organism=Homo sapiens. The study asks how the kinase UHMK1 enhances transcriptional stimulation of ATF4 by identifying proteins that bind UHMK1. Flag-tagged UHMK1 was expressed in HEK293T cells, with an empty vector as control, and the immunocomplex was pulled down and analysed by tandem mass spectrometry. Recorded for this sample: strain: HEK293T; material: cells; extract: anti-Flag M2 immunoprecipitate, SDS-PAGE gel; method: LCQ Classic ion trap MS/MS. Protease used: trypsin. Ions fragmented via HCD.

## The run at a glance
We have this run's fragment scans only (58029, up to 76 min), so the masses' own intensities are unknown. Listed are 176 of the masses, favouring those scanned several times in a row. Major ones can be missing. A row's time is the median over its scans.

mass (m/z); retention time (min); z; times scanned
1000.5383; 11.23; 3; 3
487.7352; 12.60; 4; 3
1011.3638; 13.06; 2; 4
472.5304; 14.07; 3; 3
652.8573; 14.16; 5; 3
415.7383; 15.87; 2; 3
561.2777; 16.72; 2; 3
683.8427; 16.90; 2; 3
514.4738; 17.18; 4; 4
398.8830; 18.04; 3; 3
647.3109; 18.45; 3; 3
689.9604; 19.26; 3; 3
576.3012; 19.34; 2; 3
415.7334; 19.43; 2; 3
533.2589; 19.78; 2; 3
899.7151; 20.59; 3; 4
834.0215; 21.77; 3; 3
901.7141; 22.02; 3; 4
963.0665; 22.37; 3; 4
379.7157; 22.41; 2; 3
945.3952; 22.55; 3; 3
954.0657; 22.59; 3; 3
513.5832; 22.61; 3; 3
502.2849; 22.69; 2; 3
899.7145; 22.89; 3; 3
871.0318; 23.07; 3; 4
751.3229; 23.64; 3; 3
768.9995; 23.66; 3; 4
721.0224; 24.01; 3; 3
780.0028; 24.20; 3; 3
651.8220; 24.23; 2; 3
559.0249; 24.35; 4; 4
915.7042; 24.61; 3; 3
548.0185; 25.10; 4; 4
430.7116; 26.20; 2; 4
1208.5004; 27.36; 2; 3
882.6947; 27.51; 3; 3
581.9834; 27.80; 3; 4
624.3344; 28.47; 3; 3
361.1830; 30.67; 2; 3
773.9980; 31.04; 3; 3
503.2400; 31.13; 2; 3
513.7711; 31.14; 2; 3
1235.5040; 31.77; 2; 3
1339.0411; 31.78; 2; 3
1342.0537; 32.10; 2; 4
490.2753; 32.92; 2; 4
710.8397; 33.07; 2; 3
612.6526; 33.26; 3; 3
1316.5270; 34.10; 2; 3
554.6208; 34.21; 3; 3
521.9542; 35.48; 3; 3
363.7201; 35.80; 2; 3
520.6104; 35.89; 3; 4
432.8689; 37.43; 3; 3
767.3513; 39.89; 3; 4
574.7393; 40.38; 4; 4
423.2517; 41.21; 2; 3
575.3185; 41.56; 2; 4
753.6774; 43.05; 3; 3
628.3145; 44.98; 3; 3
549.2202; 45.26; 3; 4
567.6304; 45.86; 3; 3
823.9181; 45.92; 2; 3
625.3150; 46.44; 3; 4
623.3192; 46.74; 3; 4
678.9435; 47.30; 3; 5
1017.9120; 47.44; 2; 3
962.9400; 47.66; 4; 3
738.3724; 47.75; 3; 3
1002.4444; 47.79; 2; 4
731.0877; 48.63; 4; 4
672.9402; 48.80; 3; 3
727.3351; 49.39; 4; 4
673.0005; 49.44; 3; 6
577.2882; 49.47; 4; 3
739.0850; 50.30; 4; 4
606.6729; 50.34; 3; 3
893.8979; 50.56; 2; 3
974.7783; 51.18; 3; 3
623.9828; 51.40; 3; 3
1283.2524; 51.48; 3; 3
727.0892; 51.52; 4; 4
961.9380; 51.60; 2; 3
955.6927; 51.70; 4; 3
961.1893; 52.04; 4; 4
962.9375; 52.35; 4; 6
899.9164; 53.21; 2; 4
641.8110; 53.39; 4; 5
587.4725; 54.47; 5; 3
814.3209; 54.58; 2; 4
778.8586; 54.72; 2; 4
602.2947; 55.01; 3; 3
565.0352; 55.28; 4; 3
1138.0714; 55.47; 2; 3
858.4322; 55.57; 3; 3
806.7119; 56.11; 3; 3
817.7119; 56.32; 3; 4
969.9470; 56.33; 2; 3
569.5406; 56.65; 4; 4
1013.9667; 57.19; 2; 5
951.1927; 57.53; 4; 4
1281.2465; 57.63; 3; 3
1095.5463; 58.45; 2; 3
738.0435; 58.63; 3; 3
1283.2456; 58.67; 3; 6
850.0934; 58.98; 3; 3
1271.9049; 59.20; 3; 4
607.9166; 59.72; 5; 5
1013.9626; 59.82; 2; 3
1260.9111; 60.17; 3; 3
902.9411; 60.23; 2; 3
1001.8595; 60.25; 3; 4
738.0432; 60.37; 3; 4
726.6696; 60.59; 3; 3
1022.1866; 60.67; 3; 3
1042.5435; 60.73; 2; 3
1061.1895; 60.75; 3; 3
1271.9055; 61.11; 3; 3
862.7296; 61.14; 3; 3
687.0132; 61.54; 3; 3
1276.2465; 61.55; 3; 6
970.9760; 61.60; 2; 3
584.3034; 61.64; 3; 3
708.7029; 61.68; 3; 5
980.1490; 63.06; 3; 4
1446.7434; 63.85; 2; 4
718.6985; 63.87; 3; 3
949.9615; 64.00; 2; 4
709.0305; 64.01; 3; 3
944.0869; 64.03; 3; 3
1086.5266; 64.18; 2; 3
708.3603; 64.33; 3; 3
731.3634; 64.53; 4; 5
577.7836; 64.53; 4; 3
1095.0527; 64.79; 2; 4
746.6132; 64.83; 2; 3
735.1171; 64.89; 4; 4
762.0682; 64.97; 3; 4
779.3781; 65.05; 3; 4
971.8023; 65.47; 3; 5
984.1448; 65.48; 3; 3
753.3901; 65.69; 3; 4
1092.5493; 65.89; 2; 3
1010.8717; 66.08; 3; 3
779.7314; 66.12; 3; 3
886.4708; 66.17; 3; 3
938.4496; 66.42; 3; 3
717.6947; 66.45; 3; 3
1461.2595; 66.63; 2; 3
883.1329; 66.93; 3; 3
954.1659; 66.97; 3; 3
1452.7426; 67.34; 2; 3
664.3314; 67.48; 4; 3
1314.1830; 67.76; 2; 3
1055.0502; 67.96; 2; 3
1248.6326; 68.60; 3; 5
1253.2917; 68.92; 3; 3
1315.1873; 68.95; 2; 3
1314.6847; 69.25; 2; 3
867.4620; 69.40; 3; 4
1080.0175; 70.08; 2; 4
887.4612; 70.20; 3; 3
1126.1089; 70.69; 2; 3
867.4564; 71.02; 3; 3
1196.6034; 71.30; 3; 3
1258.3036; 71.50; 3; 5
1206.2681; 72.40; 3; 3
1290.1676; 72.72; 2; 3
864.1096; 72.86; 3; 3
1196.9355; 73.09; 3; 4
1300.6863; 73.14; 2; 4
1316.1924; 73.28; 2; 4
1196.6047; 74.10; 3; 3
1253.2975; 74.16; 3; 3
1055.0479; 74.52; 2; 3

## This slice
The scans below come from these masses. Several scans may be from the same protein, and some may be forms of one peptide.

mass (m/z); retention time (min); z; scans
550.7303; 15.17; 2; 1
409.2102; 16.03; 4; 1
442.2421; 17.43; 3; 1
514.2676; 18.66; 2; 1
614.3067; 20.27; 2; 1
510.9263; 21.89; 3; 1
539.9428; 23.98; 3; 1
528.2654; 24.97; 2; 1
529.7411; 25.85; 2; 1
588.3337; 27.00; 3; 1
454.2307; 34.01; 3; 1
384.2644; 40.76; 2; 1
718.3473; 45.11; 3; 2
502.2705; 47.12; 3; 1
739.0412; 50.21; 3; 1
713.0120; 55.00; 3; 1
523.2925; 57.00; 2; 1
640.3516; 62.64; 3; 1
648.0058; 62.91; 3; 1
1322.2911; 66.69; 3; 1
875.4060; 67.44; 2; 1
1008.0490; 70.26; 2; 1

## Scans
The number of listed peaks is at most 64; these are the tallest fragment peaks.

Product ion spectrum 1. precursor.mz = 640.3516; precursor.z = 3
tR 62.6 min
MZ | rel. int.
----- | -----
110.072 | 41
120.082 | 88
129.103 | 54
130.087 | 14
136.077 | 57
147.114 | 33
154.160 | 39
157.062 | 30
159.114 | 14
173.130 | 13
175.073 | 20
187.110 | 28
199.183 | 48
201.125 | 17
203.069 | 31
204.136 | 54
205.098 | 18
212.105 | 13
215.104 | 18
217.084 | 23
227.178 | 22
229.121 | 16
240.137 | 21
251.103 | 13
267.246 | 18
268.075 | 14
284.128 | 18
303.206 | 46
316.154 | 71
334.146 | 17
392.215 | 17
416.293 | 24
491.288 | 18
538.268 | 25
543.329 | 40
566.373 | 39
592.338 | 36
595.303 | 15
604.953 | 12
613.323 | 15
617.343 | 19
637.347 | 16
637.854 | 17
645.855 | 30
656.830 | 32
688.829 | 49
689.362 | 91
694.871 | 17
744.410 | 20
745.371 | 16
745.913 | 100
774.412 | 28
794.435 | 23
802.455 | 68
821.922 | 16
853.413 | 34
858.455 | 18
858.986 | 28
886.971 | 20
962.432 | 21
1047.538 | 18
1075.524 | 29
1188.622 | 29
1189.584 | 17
Best hit: SDLLLSGRDW(diox)NTLIVGK
Match confidence: fair, 80%
Alternatives: none of these (speculative, 20%)
Peak assignments: 129.10 (y1-H2O+) | 130.09 (y1-NH3+) | 147.11 (y1+) | 175.07 (a2+) | 187.11 (y2-NH3+) | 203.07 (b2+) | 204.14 (y2+) | 303.21 (y3+) | 316.15 (b3+) | 416.29 (y4+) | 617.34 (y10++) | 637.35 (y11-NH3++) | 637.85 (y11-NH3++ iso1) | 645.86 (y11++) | 689.36 (y12++) | 745.91 (y13++) | 802.46 (y14++) | 858.46 (b15++) | 858.99 (y15++) | 886.97 (b16++)

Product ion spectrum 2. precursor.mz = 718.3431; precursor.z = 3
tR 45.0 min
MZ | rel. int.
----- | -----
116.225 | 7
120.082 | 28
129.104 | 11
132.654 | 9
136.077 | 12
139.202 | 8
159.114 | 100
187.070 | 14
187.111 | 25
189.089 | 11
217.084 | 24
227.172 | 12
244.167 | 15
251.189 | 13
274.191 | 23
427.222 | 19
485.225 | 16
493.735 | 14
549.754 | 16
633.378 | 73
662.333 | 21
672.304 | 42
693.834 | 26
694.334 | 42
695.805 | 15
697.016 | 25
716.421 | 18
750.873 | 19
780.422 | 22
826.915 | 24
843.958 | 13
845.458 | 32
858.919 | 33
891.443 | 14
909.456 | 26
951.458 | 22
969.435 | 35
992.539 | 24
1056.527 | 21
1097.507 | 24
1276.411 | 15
Best hit: EK(fo)DRDPEAQFEM(ox)PYVVR
Match confidence: speculative, 20%
Alternatives: (fo)-EKDRDPEAQFEM(ox)PYVVR (speculative, 15%); none of these (fair, 65%)
Same sequence; the site is what is uncertain.
Peak assignments (best match): 120.08 (imm. F) | 136.08 (imm. Y) | 274.19 (y2+) | 485.23 (b8++) | 633.38 (y5+) | 672.30 (b5+) | 697.02 (precursor-CH4SO+++) | 716.42 (y6-CH4SO+) | 780.42 (y6+) | 845.46 (y7-CH4SO+) | 891.44 (y7-H2O+) | 909.46 (y7+) | 969.44 (b8+) | 1056.53 (y8+) | 1097.51 (b9+)

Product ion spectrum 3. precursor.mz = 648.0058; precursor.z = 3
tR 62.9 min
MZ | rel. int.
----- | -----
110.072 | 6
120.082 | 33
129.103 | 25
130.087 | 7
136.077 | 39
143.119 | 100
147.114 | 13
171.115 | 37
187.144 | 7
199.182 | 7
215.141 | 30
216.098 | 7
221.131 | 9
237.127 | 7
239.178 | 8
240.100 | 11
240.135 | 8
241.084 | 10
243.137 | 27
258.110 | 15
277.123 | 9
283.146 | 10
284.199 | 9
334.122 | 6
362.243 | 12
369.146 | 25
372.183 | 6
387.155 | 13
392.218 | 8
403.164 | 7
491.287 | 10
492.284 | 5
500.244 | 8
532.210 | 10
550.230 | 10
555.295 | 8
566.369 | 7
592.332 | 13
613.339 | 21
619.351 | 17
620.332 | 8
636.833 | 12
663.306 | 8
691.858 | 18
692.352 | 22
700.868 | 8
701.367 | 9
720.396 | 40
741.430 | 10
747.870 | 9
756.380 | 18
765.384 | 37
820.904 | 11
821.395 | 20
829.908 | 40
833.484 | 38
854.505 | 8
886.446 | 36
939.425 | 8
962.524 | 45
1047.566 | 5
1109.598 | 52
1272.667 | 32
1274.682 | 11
Best hit: GLLEEQYFELTQESKK
Match confidence: firm, 99%
Peak assignments: 120.08 (imm. F) | 129.10 (y1-H2O+) | 130.09 (y1-NH3+) | 136.08 (imm. Y) | 143.12 (a2+) | 147.11 (y1+) | 171.12 (b2+) | 187.14 (int(LT-CO)) | 215.14 (int(LT)) | 240.10 (int(EQ-H2O)) | 243.14 (int(LE)) | 258.11 (int(EQ)) | 277.12 (int(FE)) | 284.20 (b3+) | 362.24 (y3+) | 369.15 (int(EEQ-H2O)) | 372.18 (int(LEE)) | 387.16 (int(EEQ)) | 491.29 (y4+) | 555.30 (y9++) | 619.35 (y5+) | 636.83 (y10++) | 691.86 (y11-H2O++) | 692.35 (y11-NH3++) | 700.87 (y11++) | 701.37 (y11++ iso1) | 720.40 (y6+) | 756.38 (y12-H2O++) | 765.38 (y12++) | 820.90 (y13-H2O++) | 821.40 (y13-NH3++) | 829.91 (y13++) | 833.48 (y7+) | 886.45 (y14++) | 962.52 (y8+) | 1109.60 (y9+) | 1272.67 (y10+)

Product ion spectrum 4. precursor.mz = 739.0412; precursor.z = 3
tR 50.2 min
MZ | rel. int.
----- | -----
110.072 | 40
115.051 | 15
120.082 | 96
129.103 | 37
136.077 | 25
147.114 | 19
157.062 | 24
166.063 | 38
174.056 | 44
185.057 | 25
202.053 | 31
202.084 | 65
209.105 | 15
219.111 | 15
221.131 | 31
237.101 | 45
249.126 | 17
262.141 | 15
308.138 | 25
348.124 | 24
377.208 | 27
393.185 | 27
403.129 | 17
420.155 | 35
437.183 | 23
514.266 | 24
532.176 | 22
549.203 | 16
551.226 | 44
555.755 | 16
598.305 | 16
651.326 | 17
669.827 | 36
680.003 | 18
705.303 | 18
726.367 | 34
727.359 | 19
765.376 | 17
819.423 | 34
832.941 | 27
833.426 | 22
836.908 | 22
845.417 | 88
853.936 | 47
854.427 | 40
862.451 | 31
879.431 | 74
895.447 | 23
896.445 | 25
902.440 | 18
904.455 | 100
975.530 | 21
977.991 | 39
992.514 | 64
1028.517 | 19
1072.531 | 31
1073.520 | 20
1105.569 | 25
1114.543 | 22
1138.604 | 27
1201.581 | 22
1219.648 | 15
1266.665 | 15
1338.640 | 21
Best hit: (fo)-HAAENPGKYNILGTNTIMDK
Match confidence: good, 90%
Peak assignments: 110.07 (imm. H) | 129.10 (y1-H2O+) | 136.08 (imm. Y) | 147.11 (y1+) | 166.06 (b1+) | 209.11 (a2+) | 237.10 (b2+) | 262.14 (y2+) | 308.14 (b3+) | 393.19 (y3+) | 437.18 (b4+) | 551.23 (b5+) | 555.76 (b10++) | 705.30 (b7+) | 832.94 (y15++) | 879.43 (y8+) | 992.51 (y9+) | 1219.65 (y11+)

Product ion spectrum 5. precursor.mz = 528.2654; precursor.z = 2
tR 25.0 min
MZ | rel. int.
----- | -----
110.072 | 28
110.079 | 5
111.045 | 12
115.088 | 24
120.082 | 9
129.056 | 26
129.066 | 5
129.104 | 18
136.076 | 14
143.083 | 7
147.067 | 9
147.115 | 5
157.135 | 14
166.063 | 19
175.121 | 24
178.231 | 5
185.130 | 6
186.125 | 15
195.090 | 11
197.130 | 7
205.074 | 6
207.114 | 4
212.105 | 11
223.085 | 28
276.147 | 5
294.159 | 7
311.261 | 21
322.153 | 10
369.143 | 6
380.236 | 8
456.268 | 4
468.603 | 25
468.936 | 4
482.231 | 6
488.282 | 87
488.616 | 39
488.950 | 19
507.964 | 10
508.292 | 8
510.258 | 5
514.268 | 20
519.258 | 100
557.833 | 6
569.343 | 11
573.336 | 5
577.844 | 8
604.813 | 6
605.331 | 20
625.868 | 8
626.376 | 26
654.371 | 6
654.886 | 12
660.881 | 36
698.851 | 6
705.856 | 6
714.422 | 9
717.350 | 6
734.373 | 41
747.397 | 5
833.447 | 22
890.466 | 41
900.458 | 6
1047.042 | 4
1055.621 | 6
Best hit: (fo)-HGVESTLER
Match confidence: good, 90%
Peak assignments: 110.07 (imm. H) | 166.06 (b1+) | 175.12 (y1+) | 195.09 (a2+) | 205.07 (b2-H2O+) | 223.09 (b2+) | 294.16 (a3+) | 322.15 (b3+) | 519.26 (precursor-H2O++) | 605.33 (y5+) | 717.35 (y6-NH3+) | 734.37 (y6+) | 833.45 (y7+) | 890.47 (y8+)

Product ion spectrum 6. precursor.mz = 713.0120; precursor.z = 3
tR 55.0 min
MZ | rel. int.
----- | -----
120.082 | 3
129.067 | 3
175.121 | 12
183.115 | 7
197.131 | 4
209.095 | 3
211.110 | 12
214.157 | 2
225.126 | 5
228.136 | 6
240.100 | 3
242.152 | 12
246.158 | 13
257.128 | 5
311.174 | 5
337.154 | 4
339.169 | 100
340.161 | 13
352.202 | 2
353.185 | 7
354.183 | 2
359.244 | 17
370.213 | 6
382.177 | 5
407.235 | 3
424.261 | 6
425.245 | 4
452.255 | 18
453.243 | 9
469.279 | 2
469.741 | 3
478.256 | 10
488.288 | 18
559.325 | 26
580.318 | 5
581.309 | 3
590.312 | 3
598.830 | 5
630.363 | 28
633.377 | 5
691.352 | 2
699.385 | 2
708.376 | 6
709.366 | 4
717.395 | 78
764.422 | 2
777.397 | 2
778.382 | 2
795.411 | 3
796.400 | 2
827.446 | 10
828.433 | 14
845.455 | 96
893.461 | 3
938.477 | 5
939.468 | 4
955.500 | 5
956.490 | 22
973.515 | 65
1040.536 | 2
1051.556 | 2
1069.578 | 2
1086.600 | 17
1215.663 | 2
Best hit: no reliable match

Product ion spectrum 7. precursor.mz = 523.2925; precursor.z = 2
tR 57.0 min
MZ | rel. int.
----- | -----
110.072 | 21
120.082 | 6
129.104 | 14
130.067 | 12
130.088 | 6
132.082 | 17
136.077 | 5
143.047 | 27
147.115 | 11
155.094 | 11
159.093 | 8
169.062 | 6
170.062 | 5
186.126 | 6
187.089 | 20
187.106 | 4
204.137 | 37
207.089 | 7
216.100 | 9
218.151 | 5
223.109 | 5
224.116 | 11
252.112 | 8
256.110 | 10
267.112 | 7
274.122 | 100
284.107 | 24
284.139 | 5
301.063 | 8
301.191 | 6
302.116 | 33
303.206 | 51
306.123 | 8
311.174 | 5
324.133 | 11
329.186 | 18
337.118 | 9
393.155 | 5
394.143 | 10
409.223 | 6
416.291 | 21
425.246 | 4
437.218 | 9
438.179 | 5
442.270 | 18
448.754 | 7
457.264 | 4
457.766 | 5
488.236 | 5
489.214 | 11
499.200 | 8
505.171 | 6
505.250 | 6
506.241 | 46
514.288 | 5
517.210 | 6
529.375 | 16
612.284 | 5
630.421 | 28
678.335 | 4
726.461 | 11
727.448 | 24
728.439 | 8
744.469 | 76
Best hit: DWNTLIVGK
Match confidence: firm, 99%
Peak assignments: 129.10 (y1-H2O+) | 130.09 (y1-NH3+) | 147.12 (y1+) | 159.09 (imm. W) | 186.13 (y2-H2O+) | 204.14 (y2+) | 216.10 (int(NT)) | 274.12 (a2+) | 284.11 (b2-H2O+) | 302.12 (b2+) | 303.21 (y3+) | 311.17 (int(NTL-H2O)) | 329.19 (int(NTL)) | 416.29 (y4+) | 442.27 (int(NTLI)) | 457.26 (y8-NH3++) | 457.77 (y8-NH3++ iso1) | 489.21 (a4+) | 499.20 (b4-H2O+) | 514.29 (precursor-H2O++) | 517.21 (b4+) | 529.38 (y5+) | 612.28 (b5-H2O+) | 630.42 (y6+) | 726.46 (y7-H2O+) | 727.45 (y7-NH3+) | 744.47 (y7+)

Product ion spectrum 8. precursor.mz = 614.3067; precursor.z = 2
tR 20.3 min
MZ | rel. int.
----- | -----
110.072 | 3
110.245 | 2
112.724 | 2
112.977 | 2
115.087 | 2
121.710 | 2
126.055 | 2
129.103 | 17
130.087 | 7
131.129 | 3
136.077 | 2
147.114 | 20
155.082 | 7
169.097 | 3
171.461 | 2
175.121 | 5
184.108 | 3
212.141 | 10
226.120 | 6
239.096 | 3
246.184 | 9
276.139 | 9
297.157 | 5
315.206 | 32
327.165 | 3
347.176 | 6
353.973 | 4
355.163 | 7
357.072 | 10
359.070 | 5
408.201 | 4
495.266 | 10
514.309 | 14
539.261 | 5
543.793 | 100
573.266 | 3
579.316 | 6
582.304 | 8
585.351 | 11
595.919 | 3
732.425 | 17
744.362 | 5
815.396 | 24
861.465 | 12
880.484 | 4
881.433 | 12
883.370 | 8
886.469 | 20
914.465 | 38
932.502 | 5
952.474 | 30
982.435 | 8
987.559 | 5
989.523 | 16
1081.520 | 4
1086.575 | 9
Best hit: M(ox)KAEDYEVVK
Match confidence: good, 90%
Peak assignments: 129.10 (y1-H2O+) | 130.09 (y1-NH3+) | 136.08 (imm. Y) | 147.11 (y1+) | 212.14 (b2-CH4SO+) | 246.18 (y2+) | 276.14 (b2+) | 347.18 (b3+) | 582.30 (precursor-CH4SO++) | 881.43 (y7+) | 883.37 (b7+) | 952.47 (y8+) | 982.44 (b8+)

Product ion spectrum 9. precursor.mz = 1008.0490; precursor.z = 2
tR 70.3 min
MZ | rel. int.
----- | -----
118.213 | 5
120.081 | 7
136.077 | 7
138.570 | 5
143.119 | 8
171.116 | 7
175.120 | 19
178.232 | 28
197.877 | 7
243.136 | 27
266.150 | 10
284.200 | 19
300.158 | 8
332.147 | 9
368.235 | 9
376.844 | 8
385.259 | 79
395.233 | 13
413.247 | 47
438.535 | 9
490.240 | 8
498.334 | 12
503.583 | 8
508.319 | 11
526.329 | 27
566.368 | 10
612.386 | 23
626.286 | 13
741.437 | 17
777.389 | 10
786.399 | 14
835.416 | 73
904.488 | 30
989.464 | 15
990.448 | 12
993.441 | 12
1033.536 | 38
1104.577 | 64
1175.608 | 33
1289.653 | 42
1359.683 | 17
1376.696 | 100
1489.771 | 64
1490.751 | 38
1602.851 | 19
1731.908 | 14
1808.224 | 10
Best hit: GLIEIISNAAEYENIPIR
Match confidence: firm, 99%
Peak assignments: 136.08 (imm. Y) | 143.12 (a2+) | 171.12 (b2+) | 175.12 (y1+) | 243.14 (int(IE)) | 284.20 (b3+) | 368.24 (y3-NH3+) | 385.26 (y3+) | 395.23 (b4-H2O+) | 413.25 (b4+) | 498.33 (y4+) | 508.32 (b5-H2O+) | 526.33 (b5+) | 612.39 (y5+) | 741.44 (y6+) | 904.49 (y7+) | 1033.54 (y8+) | 1104.58 (y9+) | 1175.61 (y10+) | 1289.65 (y11+) | 1359.68 (y12-NH3+) | 1376.70 (y12+) | 1489.77 (y13+) | 1602.85 (y14+) | 1731.91 (y15+)

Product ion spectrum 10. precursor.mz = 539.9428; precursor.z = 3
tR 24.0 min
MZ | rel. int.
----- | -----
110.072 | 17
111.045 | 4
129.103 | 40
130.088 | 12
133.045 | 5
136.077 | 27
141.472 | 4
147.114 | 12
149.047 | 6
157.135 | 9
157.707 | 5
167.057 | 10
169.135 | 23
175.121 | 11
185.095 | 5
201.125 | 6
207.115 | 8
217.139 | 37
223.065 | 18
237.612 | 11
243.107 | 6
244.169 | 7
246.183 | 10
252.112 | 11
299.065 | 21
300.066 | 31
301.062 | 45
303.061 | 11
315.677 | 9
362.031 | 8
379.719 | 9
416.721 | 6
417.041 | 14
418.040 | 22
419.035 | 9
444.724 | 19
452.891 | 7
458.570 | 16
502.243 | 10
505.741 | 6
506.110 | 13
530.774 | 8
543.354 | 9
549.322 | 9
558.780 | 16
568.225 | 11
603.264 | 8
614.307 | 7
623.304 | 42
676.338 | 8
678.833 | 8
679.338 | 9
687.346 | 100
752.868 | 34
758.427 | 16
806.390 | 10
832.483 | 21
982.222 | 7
Best hit: IMKELDEEGNQRR
Match confidence: firm, 99%
Peak assignments: 175.12 (y1+) | 217.14 (a2+) | 315.68 (y5++) | 444.72 (y7++) | 458.57 (y11+++) | 502.24 (y8++) | 558.78 (y9++) | 614.31 (y10-H2O++) | 623.30 (y10++) | 678.83 (y11-NH3++) | 679.34 (y11-NH3++ iso1) | 687.35 (y11++) | 752.87 (y12++)

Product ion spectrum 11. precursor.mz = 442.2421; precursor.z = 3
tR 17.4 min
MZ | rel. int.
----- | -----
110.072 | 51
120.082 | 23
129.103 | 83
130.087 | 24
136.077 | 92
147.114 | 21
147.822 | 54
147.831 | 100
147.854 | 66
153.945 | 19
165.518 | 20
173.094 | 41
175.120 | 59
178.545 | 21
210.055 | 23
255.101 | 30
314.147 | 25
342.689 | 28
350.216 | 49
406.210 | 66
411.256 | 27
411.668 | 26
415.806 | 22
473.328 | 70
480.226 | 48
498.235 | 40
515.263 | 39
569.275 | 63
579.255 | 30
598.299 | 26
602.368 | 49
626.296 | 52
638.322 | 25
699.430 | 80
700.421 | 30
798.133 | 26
Best hit: (fo)-ERPSQPEGLRK
Match confidence: good, 85%
Alternatives: none of these (speculative, 15%)
Peak assignments: 129.10 (y1-H2O+) | 130.09 (y1-NH3+) | 147.11 (y1+) | 314.15 (b2+) | 350.22 (y6++) | 473.33 (y4+) | 480.23 (b4-H2O+) | 498.24 (b4+) | 598.30 (a5+) | 602.37 (y5+) | 626.30 (b5+) | 699.43 (y6+)

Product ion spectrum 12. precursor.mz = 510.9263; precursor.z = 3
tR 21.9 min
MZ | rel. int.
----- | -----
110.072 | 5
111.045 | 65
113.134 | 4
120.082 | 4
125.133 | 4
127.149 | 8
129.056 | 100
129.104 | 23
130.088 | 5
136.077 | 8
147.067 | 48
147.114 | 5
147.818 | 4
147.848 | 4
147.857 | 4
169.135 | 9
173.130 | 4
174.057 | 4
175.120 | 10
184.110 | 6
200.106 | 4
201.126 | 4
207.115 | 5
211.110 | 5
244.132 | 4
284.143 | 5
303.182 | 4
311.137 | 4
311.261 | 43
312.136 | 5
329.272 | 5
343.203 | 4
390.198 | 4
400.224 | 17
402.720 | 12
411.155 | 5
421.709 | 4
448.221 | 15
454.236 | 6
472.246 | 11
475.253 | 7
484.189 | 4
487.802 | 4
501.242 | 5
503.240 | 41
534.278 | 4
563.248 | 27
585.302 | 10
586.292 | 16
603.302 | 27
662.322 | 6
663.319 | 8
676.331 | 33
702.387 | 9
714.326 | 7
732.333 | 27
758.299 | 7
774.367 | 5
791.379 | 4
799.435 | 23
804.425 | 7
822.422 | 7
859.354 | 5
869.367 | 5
Best hit: KDVEMEPVQQAEK
Match confidence: firm, 99%
Peak assignments: 129.10 (y1-H2O+) | 130.09 (y1-NH3+) | 147.11 (y1+) | 244.13 (b2+) | 343.20 (b3+) | 400.22 (y7++) | 454.24 (b4-H2O+) | 472.25 (b4+) | 475.25 (y4+) | 585.30 (y5-H2O+) | 586.29 (y5-NH3+) | 702.39 (y6+) | 714.33 (b6-H2O+) | 732.33 (b6+) | 799.44 (y7+)

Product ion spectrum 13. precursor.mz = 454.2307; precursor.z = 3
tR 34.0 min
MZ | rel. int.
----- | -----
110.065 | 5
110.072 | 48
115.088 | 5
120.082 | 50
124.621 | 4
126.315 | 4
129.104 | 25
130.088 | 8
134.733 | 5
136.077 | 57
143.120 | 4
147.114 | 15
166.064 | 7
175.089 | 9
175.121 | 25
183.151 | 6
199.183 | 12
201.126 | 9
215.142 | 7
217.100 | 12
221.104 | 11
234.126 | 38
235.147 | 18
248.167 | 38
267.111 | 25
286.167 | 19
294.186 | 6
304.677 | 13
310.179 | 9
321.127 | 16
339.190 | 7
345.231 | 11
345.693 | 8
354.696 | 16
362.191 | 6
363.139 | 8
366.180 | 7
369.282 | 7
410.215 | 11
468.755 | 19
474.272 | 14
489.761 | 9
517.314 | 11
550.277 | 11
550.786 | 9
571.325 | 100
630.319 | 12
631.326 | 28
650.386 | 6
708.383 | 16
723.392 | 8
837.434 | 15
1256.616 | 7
Best hit: NFYVEHPEVAR
Match confidence: firm, 99%
Peak assignments: 110.07 (imm. H) | 120.08 (imm. F) | 136.08 (imm. Y) | 175.12 (y1+) | 234.13 (a2+) | 267.11 (int(EH)) | 286.17 (y5++) | 345.23 (y3+) | 345.69 (y6-H2O++) | 354.70 (y6++) | 366.18 (int(VEH)) | 410.22 (y7-H2O++) | 468.76 (y8++) | 474.27 (y4+) | 550.28 (y9++) | 571.33 (y5+) | 708.38 (y6+) | 837.43 (y7+)

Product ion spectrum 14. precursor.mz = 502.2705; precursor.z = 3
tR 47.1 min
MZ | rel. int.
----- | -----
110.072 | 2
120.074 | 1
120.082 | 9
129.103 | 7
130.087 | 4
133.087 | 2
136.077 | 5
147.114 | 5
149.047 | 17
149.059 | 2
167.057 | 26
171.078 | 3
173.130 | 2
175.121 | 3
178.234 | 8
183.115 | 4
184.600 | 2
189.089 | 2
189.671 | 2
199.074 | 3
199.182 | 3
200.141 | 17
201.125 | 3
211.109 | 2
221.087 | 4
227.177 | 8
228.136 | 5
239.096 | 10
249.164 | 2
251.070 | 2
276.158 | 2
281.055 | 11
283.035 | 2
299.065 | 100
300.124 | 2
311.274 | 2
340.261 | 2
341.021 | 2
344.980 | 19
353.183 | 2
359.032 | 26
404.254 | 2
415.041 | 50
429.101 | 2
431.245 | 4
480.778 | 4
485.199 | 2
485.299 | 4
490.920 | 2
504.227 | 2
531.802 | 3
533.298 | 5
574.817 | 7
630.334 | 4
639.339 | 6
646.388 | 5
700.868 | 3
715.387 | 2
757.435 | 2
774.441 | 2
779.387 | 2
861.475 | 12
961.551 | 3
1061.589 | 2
Best hit: NLESTVSQIEKEK
Match confidence: firm, 99%
Peak assignments: 129.10 (y1-H2O+) | 130.09 (y1-NH3+) | 147.11 (y1+) | 200.14 (a2+) | 211.11 (b2-NH3+) | 228.14 (b2+) | 276.16 (y2+) | 404.25 (y3+) | 431.25 (y7++) | 480.78 (y8++) | 533.30 (y4+) | 574.82 (y10++) | 630.33 (y11-H2O++) | 639.34 (y11++) | 646.39 (y5+) | 774.44 (y6+) | 861.48 (y7+) | 1061.59 (y9+)

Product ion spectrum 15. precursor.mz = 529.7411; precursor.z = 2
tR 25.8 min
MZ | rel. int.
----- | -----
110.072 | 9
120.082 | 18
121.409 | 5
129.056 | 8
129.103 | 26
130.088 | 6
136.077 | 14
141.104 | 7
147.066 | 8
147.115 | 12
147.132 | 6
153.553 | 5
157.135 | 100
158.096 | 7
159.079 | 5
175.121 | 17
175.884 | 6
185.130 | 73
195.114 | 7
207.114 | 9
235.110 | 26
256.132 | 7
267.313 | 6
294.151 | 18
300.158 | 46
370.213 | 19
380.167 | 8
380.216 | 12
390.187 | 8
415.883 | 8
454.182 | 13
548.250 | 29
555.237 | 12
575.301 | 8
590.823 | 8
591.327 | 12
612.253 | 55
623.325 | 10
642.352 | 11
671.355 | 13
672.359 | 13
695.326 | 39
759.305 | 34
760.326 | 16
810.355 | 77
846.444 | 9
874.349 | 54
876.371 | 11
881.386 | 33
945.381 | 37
Best hit: LADFGTC(cam)M(ox)K
Match confidence: firm, 99%
Peak assignments: 120.08 (imm. F) | 129.10 (y1-H2O+) | 130.09 (y1-NH3+) | 147.12 (y1+) | 157.14 (a2+) | 159.08 (int(GT)) | 185.13 (b2+) | 294.15 (y2+) | 300.16 (b3+) | 380.17 (y6++) | 390.19 (y3-CH4SO+) | 454.18 (y3+) | 555.24 (y4+) | 612.25 (y5+) | 695.33 (y6-CH4SO+) | 810.36 (y7-CH4SO+) | 874.35 (y7+) | 881.39 (y8-CH4SO+) | 945.38 (y8+)

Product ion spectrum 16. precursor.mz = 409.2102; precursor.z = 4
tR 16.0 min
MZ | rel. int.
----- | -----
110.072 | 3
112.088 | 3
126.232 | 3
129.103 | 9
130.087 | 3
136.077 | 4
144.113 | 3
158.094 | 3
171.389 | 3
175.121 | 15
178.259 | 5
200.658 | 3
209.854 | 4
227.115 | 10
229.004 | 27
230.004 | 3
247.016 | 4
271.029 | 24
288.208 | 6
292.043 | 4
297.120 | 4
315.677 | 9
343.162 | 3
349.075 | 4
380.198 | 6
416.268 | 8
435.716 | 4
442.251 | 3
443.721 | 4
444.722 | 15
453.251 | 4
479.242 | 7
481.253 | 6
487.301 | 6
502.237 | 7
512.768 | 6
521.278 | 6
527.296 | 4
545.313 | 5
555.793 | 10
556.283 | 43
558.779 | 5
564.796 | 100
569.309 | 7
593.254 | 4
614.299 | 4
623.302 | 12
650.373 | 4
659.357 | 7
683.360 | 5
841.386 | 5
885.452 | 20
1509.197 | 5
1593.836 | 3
Against scan 10, the neutral mass is about 16.01 Da heavier. Shared peaks include scan 10's y1+, y5++, y7++, y8++, y9++ and y10++.
Best hit: IM(ox)KELDEEGNQRR
Match confidence: firm, 99%
Peak assignments: 112.09 (imm. R-NH3) | 158.09 (y1-NH3+) | 175.12 (y1+) | 315.68 (y5++) | 380.20 (y6++) | 435.72 (y7-H2O++) | 444.72 (y7++) | 502.24 (y8++) | 558.78 (y9++) | 614.30 (y10-H2O++) | 623.30 (y10++)
Probable second peptide in the scan: VSRPENEQLR [z=3] - 288.21 (y2+) | 416.27 (y3+) | 545.31 (y4+) | 569.31 (b5+) | 659.36 (y5+) | 885.45 (y7+)

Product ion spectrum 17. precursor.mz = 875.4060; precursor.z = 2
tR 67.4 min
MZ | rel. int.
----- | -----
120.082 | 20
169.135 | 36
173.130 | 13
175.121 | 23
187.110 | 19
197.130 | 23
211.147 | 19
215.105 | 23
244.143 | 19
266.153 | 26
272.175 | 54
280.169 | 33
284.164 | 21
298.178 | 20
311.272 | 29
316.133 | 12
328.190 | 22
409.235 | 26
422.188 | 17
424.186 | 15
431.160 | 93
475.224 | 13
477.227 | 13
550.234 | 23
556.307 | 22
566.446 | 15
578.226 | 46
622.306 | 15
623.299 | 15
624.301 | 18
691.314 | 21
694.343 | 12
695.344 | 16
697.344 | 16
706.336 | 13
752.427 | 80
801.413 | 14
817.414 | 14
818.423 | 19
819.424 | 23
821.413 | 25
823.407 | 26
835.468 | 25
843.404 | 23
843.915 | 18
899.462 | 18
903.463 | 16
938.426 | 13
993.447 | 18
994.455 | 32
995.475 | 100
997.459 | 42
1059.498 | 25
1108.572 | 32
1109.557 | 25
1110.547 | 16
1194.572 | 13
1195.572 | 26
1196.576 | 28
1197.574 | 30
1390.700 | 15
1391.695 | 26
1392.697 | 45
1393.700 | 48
Best hit: (pyro)-QGFDFLC(cam)M(ox)PVFHPR
Match confidence: firm, 99%
Peak assignments: 120.08 (imm. F) | 175.12 (y1+) | 272.18 (y2+) | 316.13 (b3+) | 409.24 (y3+) | 431.16 (b4+) | 550.23 (a5+) | 556.31 (y4+) | 578.23 (b5+) | 691.31 (b6+) | 752.43 (y6+) | 835.47 (y7-CH4SO+) | 843.40 (precursor-CH4SO++) | 899.46 (y7+) | 1059.50 (y8+)

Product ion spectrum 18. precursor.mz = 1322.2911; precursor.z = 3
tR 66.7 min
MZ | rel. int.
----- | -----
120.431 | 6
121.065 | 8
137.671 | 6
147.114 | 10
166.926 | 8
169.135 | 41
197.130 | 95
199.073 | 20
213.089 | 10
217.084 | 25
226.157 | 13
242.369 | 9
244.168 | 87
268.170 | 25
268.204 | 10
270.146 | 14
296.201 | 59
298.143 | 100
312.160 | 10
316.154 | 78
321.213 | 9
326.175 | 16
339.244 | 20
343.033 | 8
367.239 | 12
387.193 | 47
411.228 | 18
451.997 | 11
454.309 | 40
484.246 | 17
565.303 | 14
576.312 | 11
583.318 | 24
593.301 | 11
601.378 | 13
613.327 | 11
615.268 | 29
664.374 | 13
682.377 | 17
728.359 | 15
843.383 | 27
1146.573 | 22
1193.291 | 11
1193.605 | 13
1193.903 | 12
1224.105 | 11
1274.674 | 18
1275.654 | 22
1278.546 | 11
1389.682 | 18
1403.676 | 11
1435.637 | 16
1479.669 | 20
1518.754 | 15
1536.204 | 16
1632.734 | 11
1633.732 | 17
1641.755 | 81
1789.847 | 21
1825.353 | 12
Best hit: DTVAPVVPDLSSDIDTSN(deam)FDDLEEDKGEEETFPIPK
Match confidence: fair, 65%
Alternatives: none of these (speculative, 35%)
Peak assignments: 147.11 (y1+) | 169.14 (int(PV-CO)) | 197.13 (int(PV)) | 199.07 (b2-H2O+) | 213.09 (int(PD)) | 217.08 (b2+) | 226.16 (y2-H2O+) | 244.17 (y2+) | 268.17 (int(VAP)) | 296.20 (int(PVV)) | 298.14 (b3-H2O+) | 312.16 (int(VPD)) | 316.15 (b3+) | 326.18 (int(PDL)) | 339.24 (y3-H2O+) | 367.24 (int(VAPV)) | 387.19 (b4+) | 411.23 (int(VVPD)) | 454.31 (y4+) | 484.25 (b5+) | 565.30 (b6-H2O+) | 583.32 (b6+) | 601.38 (y5+) | 615.27 (int(PDLSSD)) | 664.37 (b7-H2O+) | 682.38 (b7+) | 1146.57 (y10+) | 1274.67 (y11+) | 1389.68 (y12+) | 1479.67 (y26++) | 1518.75 (y13+) | 1536.20 (y27++) | 1633.73 (y29-NH3++) | 1789.85 (y32++) | 1825.35 (y33++)

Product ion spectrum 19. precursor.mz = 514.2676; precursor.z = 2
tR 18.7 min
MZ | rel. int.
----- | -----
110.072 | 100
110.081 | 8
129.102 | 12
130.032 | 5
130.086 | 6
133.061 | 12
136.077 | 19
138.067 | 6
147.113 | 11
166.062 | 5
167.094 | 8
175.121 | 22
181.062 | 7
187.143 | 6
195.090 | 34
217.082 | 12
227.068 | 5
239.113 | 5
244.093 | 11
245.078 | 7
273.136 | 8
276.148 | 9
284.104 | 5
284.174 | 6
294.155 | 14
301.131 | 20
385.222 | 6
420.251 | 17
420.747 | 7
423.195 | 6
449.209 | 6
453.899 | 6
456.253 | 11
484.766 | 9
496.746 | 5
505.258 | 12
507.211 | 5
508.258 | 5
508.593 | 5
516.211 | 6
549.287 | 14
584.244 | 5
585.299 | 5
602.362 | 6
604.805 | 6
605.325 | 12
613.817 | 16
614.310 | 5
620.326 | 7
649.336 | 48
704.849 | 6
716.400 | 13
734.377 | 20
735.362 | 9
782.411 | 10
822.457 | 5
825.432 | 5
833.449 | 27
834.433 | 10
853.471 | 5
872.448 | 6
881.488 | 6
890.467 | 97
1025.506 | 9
Against scan 5, this peptide measures about 28.00 Da lighter. The peaks in common include that scan's y1+, y5+, y6+, y7+ and y8+. Shifted by that mass: that scan's b2+ to 195.09, b3+ to 294.16.
Best hit: HGVESTLER
Match confidence: firm, 99%
Peak assignments: 110.07 (imm. H) | 167.09 (a2+) | 175.12 (y1+) | 195.09 (b2+) | 217.08 (int(ES)) | 276.15 (b3-H2O+) | 294.16 (b3+) | 423.20 (b4+) | 505.26 (precursor-H2O++) | 605.33 (y5+) | 734.38 (y6+) | 833.45 (y7+) | 872.45 (y8-H2O+) | 890.47 (y8+)

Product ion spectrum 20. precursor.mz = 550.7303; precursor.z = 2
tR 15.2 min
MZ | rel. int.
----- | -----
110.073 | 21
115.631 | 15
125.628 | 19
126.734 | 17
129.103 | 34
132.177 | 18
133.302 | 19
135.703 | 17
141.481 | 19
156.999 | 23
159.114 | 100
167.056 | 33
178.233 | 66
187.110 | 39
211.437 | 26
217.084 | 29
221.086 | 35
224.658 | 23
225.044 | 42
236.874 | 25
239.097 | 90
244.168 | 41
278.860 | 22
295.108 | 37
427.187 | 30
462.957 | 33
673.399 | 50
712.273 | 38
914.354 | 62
Best hit: SVAMC(cam)EM(ox)EK
Match confidence: good, 85%
Alternatives: none of these (speculative, 15%)
Peak assignments: 129.10 (y1-H2O+) | 159.11 (a2+) | 187.11 (b2+) | 712.27 (y5+) | 914.35 (y7+)

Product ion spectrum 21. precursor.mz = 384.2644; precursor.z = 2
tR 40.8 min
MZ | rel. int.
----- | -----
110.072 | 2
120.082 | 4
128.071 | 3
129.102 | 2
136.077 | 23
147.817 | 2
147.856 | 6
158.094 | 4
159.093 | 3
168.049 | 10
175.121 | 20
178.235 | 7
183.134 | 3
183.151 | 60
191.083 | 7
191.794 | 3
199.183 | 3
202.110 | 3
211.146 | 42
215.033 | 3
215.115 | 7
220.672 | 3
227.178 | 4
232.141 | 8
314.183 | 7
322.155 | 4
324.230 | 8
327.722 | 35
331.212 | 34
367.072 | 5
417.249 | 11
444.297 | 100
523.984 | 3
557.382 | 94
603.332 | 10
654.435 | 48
Best hit: LLPVLGR
Match confidence: good, 85%
Alternatives: none of these (speculative, 15%)
Peak assignments: 158.09 (y1-NH3+) | 175.12 (y1+) | 183.15 (int(LP-CO)) | 199.18 (a2+) | 211.15 (int(LP)) | 215.12 (y2-NH3+) | 227.18 (b2+) | 232.14 (y2+) | 324.23 (b3+) | 327.72 (y6++) | 444.30 (y4+) | 654.44 (y6+)

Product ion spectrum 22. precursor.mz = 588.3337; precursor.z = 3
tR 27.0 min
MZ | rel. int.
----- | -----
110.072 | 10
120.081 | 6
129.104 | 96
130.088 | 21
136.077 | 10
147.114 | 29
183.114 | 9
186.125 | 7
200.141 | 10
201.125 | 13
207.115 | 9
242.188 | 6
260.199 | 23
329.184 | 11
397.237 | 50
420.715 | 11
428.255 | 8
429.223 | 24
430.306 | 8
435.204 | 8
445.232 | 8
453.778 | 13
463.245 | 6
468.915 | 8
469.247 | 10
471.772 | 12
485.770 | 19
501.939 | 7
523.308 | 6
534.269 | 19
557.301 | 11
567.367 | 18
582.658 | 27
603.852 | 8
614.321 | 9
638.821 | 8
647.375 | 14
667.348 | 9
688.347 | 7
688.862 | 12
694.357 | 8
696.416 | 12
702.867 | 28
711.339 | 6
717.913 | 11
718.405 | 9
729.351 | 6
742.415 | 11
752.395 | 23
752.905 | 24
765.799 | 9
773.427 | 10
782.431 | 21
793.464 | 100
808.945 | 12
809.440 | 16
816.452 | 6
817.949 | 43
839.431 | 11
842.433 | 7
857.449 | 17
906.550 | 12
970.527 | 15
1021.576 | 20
Best hit: KAEVEGKDLPEHAVLK
Match confidence: firm, 99%
Peak assignments: 110.07 (imm. H) | 129.10 (y1-H2O+) | 130.09 (y1-NH3+) | 147.11 (y1+) | 183.11 (b2-NH3+) | 186.13 (int(GK)) | 200.14 (b2+) | 242.19 (y2-H2O+) | 260.20 (y2+) | 329.18 (b3+) | 397.24 (y7++) | 420.72 (b8-NH3++) | 428.26 (b4+) | 429.22 (b8++) | 430.31 (y4+) | 435.20 (int(PEHA)) | 453.78 (y8++) | 485.77 (b9++) | 534.27 (int(PEHAV)) | 557.30 (b5+) | 567.37 (y5+) | 582.66 (precursor-NH3+++) | 603.85 (y11++) | 614.32 (b6+) | 667.35 (b12++) | 694.36 (b13-NH3++) | 696.42 (y6+) | 702.87 (b13++) | 717.91 (y13++) | 742.42 (b7+) | 752.40 (b14++) | 773.43 (y14-H2O++) | 782.43 (y14++) | 793.46 (y7+) | 808.95 (b15++) | 809.44 (y15-NH3++) | 817.95 (y15++) | 839.43 (b8-H2O+) | 857.45 (b8+) | 906.55 (y8+) | 970.53 (b9+) | 1021.58 (y9+)

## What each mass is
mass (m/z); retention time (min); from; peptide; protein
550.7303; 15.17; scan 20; SVAMC(cam)EM(ox)EK; ROCK1
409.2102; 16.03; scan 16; IM(ox)KELDEEGNQRR; ROCK1
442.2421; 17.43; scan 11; (fo)-ERPSQPEGLRK; EIF4G1
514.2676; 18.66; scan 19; HGVESTLER; EIF4G1
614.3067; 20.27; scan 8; M(ox)KAEDYEVVK; ROCK1
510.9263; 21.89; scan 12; KDVEMEPVQQAEK; ROCK1
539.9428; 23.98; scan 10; IMKELDEEGNQRR; ROCK1
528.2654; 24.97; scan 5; (fo)-HGVESTLER; EIF4G1
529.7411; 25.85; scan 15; LADFGTC(cam)M(ox)K; ROCK1 (or a close relative)
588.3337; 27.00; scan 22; KAEVEGKDLPEHAVLK; HNRNPU
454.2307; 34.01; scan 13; NFYVEHPEVAR; DDX17
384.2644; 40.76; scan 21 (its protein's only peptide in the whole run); LLPVLGR; DOK7 (rests on one peptide)
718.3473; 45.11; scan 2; EK(fo)DRDPEAQFEM(ox)PYVVR (only a guess); PRMT5, if the peptide is right
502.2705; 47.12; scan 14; NLESTVSQIEKEK; ROCK1
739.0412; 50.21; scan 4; (fo)-HAAENPGKYNILGTNTIMDK; HNRNPU
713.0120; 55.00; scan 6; unassigned; -
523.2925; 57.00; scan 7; DWNTLIVGK; PRMT5
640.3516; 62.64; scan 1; SDLLLSGRDW(diox)NTLIVGK (uncertain); PRMT5, if the peptide is right
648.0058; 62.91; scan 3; GLLEEQYFELTQESKK; ROCK1
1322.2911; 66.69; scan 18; DTVAPVVPDLSSDIDTSN(deam)FDDLEEDKGEEETFPIPK (uncertain); ROCK1, if the peptide is right
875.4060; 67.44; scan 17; (pyro)-QGFDFLC(cam)M(ox)PVFHPR; PRMT5
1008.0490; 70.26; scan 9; GLIEIISNAAEYENIPIR; SNRNP200

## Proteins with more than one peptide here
- Scans 3, 8, 10, 12, 14, 15, 16 and 20: 7 peptides of Rho-associated protein kinase 1 (ROCK1, Q13464). These scans cover residues 71-80, 214-222, 463-488, 710-718, 907-922 and 1208-1220 of its 1354 residues. 1 of the peptides could also come from a close relative. Scan 18 may belong here too.
- Scans 4 and 22: 2 peptides of Heterogeneous nuclear ribonucleoprotein U (HNRNPU, Q00839). These scans cover residues 517-536 and 620-635 of its 825 residues.
- Scans 5, 11 and 19: 2 peptides of Eukaryotic translation initiation factor 4 gamma 1 (EIF4G1, Q04637). These scans cover residues 1196-1206 and 1281-1289 of its 1599 residues.
- Scans 7 and 17: 2 peptides of Protein arginine N-methyltransferase 5 (PRMT5, O14744). These scans cover residues 36-49 and 77-85 of its 637 residues. Scans 1 and 2 may belong here too.